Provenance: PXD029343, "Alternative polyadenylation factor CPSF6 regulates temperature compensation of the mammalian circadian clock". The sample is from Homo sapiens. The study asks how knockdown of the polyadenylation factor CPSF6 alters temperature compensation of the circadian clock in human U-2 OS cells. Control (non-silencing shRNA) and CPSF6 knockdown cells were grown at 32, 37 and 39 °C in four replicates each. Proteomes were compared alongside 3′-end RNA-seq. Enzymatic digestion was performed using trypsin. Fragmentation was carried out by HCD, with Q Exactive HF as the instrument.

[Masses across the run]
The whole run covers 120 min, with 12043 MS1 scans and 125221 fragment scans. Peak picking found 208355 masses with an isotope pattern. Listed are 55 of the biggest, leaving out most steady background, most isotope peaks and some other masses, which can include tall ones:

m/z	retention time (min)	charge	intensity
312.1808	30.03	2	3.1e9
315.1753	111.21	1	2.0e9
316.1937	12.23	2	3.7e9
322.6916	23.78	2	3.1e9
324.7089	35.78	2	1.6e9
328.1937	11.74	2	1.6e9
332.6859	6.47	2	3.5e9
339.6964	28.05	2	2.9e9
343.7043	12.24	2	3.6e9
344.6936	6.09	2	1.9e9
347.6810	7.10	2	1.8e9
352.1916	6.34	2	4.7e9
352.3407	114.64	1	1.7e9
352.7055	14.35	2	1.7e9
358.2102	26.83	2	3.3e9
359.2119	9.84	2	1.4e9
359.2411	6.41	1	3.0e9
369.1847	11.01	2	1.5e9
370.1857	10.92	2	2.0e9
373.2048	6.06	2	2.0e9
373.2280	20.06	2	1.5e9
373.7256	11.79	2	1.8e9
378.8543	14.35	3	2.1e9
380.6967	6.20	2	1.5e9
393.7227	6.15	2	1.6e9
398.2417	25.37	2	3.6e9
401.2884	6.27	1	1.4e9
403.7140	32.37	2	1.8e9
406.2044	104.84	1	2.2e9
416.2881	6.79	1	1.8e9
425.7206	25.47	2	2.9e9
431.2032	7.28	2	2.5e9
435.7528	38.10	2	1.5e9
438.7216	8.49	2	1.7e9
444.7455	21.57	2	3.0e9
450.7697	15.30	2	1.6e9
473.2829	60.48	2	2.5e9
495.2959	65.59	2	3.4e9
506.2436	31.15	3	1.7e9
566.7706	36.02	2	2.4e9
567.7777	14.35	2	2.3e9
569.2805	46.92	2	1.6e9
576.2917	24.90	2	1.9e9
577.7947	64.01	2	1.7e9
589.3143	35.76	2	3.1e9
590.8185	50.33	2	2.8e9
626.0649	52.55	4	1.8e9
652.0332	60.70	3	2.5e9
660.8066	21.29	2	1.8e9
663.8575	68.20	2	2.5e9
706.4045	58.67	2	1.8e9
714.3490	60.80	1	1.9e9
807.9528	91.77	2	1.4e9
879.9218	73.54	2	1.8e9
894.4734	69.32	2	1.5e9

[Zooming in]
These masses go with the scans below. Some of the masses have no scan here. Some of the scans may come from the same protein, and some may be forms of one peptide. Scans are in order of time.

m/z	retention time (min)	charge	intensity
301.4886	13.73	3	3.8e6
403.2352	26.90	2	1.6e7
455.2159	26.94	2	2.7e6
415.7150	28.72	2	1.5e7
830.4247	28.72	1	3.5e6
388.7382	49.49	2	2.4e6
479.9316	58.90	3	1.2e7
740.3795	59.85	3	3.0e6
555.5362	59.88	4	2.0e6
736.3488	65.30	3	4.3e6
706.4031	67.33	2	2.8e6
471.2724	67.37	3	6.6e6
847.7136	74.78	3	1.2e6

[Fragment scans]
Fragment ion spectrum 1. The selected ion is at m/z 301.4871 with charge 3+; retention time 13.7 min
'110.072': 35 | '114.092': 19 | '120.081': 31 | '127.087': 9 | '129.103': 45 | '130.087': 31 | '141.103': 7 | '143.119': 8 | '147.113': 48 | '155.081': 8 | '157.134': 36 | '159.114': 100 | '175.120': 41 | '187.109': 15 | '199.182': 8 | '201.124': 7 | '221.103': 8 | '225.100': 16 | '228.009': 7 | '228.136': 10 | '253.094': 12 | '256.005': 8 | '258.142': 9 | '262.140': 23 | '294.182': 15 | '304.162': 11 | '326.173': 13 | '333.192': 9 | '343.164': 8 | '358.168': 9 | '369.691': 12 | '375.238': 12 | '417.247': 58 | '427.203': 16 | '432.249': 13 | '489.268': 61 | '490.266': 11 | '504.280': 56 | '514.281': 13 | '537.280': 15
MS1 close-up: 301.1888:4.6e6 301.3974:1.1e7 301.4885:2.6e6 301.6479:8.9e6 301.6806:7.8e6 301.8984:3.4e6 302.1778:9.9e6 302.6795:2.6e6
Fragment ions: imm. H (110.072), imm. F (120.081), y1 (175.120), a2 (201.124), y4 (537.280)
Candidates, best first: {"LDHTNFR": "45%", "YSFESIR at M+1": "30%", "another sequence or form": "25%"}
More than one sequence is compatible with the scan.
Source protein: Small subunit processome component 20 homolog (UTP20, O75691), if the peptide is right

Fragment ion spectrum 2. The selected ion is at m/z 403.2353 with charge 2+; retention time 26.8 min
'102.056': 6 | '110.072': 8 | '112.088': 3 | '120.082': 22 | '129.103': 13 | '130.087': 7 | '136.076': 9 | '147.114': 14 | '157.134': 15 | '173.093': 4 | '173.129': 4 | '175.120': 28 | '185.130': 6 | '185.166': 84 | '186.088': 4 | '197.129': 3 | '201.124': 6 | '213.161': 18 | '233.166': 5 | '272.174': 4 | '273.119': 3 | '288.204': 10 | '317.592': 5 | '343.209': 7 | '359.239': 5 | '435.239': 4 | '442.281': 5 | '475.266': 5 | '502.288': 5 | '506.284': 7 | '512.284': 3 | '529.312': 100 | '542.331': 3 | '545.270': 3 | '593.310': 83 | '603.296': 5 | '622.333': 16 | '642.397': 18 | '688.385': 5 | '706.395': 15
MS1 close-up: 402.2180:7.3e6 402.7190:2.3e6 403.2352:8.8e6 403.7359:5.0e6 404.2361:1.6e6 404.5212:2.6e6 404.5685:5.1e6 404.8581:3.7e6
Fragment ions: imm. R-17 (112.088), int. LS-28 (173.129), y1 (175.120), a2 (185.166), int. LS (201.124), b2 (213.161), y2 (288.204), y3 (435.239), y4-64 (442.281), y5-64 (529.312), y5 (593.310), y6-64 (642.397), y6-18 (688.385), y6 (706.395)
Candidates, best first: {"VLSAM[+15.9949]IR": "99%"}
Source protein: 5-hydroxymethyl-dUMP N-hydrolase (DNPH1, O43598)

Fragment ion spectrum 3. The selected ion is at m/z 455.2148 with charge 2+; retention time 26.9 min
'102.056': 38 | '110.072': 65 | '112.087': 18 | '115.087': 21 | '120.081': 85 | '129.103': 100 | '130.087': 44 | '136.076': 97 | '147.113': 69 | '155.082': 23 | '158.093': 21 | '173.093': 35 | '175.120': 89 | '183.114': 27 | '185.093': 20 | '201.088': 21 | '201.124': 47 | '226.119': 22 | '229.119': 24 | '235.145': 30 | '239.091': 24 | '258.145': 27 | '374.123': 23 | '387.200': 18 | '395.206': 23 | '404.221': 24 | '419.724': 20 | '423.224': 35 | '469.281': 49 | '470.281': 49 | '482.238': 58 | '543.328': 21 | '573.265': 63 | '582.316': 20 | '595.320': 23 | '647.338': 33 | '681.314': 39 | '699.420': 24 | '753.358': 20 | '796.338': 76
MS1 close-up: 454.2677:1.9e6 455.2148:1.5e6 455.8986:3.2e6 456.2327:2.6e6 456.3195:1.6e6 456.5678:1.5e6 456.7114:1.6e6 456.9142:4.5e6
Fragment ions: imm. E (102.056), imm. F (120.081), y1-18 (129.103), y1-17 (130.087), y1 (147.113), a2 (201.124), b2 (229.119), y2-18 (258.145), int. DEE (374.123), y3 (423.224), y5 (681.314), y6 (796.338)
Candidates, best first: {"LDEEFEK": "98%"}
Source protein: HMG box transcription factor BBX (BBX, Q8WY36)
Probably mixed in: RTEEGPTLSYGR, charge 3, m/z 455.90; its peaks: y1 (175.120), b3 (387.200), y3 (395.206), y4 (482.238), b5 (573.265), y5 (595.320)

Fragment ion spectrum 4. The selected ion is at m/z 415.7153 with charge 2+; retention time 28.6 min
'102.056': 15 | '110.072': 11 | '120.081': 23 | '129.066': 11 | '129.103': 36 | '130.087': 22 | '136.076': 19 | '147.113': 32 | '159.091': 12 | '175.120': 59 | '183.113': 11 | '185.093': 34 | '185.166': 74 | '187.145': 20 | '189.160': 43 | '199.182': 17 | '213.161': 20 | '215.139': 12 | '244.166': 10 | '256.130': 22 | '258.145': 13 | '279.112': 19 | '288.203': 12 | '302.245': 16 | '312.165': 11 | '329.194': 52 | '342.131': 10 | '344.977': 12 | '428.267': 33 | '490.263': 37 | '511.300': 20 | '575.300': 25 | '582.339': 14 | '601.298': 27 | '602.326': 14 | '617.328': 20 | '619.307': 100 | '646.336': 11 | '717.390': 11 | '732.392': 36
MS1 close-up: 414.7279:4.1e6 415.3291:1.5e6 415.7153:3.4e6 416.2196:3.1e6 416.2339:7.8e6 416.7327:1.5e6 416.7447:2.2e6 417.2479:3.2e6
Fragment ions: y1 (175.120), b2 (185.093), b3 (256.130), y3-17 (312.165), y3 (329.194), y4 (428.267), y5-64 (511.300), y5 (575.300), y6-64 (582.339), y6 (646.336)
Candidates, best first: {"[+42.0106]-AAAM[+15.9949]VPGR": "99%"}
Source protein: 5-hydroxymethyl-dUMP N-hydrolase (DNPH1, O43598)

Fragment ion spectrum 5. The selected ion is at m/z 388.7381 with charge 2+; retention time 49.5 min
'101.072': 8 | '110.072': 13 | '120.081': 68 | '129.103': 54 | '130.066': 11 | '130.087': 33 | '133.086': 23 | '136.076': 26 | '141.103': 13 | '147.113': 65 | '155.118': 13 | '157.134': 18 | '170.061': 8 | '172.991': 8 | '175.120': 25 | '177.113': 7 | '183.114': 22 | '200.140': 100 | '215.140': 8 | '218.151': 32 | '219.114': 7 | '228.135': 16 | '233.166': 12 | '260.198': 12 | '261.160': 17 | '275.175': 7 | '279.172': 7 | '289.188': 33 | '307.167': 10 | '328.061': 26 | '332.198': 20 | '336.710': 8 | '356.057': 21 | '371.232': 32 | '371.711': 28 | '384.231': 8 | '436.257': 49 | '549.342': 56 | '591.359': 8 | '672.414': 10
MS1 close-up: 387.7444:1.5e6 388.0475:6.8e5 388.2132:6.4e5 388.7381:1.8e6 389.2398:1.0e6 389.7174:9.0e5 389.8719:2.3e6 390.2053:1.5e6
Fragment ions: imm. F (120.081), y1-18 (129.103), y1-17 (130.087), y1 (147.113), a2 (200.140), y2 (218.151), int. FA (219.114), b2 (228.135), int. LF-28 (233.166), int. LF (261.160), y5^2 (275.175), y3 (289.188), int. LFA (332.198), y4 (436.257), y5 (549.342)
Candidates, best first: {"NLLFAAK": "99%"}
Source protein: Small subunit processome component 20 homolog (UTP20, O75691)

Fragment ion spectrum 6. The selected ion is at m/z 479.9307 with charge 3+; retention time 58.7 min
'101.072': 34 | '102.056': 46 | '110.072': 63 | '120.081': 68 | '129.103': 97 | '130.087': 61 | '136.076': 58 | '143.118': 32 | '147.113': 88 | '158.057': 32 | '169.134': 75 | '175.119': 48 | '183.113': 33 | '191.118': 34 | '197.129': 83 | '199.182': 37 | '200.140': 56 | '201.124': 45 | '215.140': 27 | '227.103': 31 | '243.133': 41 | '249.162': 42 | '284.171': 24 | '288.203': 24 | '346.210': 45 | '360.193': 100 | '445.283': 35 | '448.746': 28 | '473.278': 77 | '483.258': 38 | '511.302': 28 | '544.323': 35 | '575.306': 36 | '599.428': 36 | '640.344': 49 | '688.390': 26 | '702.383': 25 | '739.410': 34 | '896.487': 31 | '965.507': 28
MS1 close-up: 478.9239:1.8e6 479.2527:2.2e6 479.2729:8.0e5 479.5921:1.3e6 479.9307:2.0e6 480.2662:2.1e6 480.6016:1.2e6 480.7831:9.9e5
Fragment ions: no assignments
Candidates, best first: unknown

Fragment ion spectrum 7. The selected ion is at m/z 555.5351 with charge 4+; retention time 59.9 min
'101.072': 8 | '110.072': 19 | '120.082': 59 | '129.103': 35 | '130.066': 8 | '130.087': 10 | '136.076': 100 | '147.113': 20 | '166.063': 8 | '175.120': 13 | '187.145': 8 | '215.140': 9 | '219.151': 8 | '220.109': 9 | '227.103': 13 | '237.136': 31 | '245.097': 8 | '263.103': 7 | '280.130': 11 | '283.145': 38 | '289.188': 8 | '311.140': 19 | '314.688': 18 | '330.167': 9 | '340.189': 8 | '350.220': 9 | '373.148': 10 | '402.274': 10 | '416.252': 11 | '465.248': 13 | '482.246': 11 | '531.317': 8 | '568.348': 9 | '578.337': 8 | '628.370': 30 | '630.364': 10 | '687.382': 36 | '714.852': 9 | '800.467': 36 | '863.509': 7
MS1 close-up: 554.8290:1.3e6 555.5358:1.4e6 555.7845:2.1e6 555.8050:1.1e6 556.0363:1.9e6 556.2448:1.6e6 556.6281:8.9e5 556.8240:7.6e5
Fragment ions: imm. Q (101.072), imm. H (110.072), y1-18 (129.103), y1-17 (130.087), imm. Y (136.076), y1 (147.113), int. PE (227.103), b2 (237.136), y3 (289.188), y6^2 (314.688), int. PEI (340.189), b3 (350.220), y4 (402.274), b4 (465.248), y5 (531.317), b5 (578.337), y6 (628.370), b13^2 (714.852)
Candidates, best first: {"VHLDIQVGEHANN[+0.9840]YPEIAAK": "45%", "VHLDIQVGEHAN[+0.9840]NYPEIAAK": "40%", "VHLDIQ[+0.9840]VGEHANNYPEIAAK": "5%"}
Same sequence; the site is what is uncertain.
Source protein: Transmembrane emp24 domain-containing protein 4 (TMED4, Q7Z7H5)

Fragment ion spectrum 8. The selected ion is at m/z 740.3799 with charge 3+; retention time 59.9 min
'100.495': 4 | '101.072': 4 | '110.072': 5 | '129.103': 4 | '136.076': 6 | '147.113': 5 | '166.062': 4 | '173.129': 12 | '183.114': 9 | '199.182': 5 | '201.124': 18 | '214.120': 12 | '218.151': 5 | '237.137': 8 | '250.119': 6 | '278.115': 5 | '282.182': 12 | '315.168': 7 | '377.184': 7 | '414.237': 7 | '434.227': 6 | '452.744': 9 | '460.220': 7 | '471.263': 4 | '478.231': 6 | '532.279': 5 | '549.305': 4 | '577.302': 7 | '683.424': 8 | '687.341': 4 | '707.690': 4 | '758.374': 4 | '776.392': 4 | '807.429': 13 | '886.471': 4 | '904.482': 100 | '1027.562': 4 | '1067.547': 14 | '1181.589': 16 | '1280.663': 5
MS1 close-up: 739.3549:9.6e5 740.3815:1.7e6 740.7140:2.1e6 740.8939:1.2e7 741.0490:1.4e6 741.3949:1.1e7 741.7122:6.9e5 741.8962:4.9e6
Fragment ions: no assignments
Candidates, best first: no reliable match

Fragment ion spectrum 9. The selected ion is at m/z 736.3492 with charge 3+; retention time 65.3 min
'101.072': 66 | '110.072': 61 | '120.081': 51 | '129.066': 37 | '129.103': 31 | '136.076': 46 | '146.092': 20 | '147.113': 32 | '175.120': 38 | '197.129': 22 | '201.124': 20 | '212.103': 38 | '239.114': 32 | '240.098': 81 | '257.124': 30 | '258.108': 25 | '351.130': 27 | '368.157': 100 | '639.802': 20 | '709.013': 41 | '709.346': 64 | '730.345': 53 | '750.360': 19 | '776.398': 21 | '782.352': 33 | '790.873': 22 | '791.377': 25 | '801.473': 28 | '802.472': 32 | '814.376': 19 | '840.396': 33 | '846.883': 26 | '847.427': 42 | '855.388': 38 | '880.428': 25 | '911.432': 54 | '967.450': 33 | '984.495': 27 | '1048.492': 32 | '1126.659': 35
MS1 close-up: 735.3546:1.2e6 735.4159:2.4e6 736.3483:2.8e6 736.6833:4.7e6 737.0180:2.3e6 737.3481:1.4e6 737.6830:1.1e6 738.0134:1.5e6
Fragment ions: a1 (101.072), imm. H (110.072), imm. F (120.081), y1 (175.120), b2-18 (239.114), b2-17 (240.098), b2 (257.124), int. EQ (258.108), b3-17 (368.157), b10-18^2 (639.802), p-18^3 (730.345), y6-64 (776.398), y12-17^2 (782.352), y12^2 (790.873), y12^2+i (791.377), y6 (840.396), y13^2 (855.388), y7 (911.432), y15-17^2 (967.450), y8-64 (984.495), y8 (1048.492)
Candidates, best first: {"QQQLEQEQFHAFEEM[+15.9949]IR": "90%"}
Source protein: STAM-binding protein (STAMBP, O95630)

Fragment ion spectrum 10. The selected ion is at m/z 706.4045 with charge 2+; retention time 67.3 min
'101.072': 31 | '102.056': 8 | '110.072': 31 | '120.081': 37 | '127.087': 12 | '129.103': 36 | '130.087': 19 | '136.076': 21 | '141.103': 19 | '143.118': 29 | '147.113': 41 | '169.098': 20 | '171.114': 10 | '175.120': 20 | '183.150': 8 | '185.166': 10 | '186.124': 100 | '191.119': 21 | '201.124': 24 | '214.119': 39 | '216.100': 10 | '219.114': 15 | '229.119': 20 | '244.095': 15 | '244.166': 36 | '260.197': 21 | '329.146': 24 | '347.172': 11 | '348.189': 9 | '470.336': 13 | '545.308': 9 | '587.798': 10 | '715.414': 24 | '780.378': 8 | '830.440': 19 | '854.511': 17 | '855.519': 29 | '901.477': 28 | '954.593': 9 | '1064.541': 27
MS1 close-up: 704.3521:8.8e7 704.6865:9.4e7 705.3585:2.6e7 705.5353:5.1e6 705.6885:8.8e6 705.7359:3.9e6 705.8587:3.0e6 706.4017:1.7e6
Fragment ions: imm. E (102.056), imm. H (110.072), imm. F (120.081), y1-18 (129.103), y1-17 (130.087), y1 (147.113), a2 (216.100), b2 (244.095), y2 (244.166), y4 (470.336)
Candidates, best first: {"NEFTITHVLIPK": "90%"}
Source protein: STAM-binding protein (STAMBP, O95630)
Probably mixed in: AFQYADGLEQLR, charge 2, m/z 705.86; its peaks: y1 (175.120), b2 (219.114), b3 (347.172), y4 (545.308), y6 (715.414), y7 (830.440), y8 (901.477), y9 (1064.541)

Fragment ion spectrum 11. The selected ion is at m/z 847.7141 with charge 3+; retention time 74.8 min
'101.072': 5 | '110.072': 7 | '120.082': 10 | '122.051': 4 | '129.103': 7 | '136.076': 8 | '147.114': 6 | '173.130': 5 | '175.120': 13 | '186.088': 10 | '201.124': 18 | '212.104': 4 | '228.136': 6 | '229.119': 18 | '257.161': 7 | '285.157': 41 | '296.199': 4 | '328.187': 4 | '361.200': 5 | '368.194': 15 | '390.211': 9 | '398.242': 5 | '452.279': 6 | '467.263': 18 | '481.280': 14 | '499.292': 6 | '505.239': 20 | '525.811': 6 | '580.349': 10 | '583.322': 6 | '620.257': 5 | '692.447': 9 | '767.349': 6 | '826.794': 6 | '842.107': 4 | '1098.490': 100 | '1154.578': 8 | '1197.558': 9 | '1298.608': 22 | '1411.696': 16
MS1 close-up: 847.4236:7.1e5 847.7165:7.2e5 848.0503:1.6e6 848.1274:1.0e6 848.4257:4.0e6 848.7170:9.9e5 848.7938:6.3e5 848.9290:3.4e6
Fragment ions: imm. Q (101.072), imm. H (110.072), imm. F (120.082), y1-18 (129.103), imm. Y (136.076), y1 (147.114), a2 (201.124), b2 (229.119), b3 (328.187)
Candidates, best first: {"DLVQLTHYHDPEM[+15.9949]DFFENM[+15.9949]K": "60%", "another sequence or form": "40%"}
Source protein: Small subunit processome component 20 homolog (UTP20, O75691), if the peptide is right

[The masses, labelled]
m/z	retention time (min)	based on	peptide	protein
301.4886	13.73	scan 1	LDHTNFR (only a guess)	UTP20, if the peptide is right
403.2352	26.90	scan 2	VLSAM[+15.9949]IR	DNPH1
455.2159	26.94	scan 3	LDEEFEK	BBX
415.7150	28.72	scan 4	[+42.0106]-AAAM[+15.9949]VPGR	DNPH1
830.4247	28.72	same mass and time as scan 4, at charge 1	[+42.0106]-AAAM[+15.9949]VPGR	DNPH1
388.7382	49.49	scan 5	NLLFAAK	UTP20
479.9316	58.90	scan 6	unlabelled	-
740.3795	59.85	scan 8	unlabelled	-
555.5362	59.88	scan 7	VHLDIQVGEHANN[+0.9840]YPEIAAK (site uncertain)	TMED4
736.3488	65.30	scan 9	QQQLEQEQFHAFEEM[+15.9949]IR	STAMBP
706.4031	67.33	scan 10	NEFTITHVLIPK	STAMBP
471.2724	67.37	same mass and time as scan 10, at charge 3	NEFTITHVLIPK	STAMBP
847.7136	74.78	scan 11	DLVQLTHYHDPEM[+15.9949]DFFENM[+15.9949]K (uncertain)	UTP20, if the peptide is right

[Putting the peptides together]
- Scans 2 and 4: 2 peptides of 5-hydroxymethyl-dUMP N-hydrolase (DNPH1, O43598). These scans cover residues 2-9 and 126-132 of its 174 residues.
- Scans 9 and 10: 2 peptides of STAM-binding protein (STAMBP, O95630). These scans cover residues 154-170 and 292-303 of its 424 residues.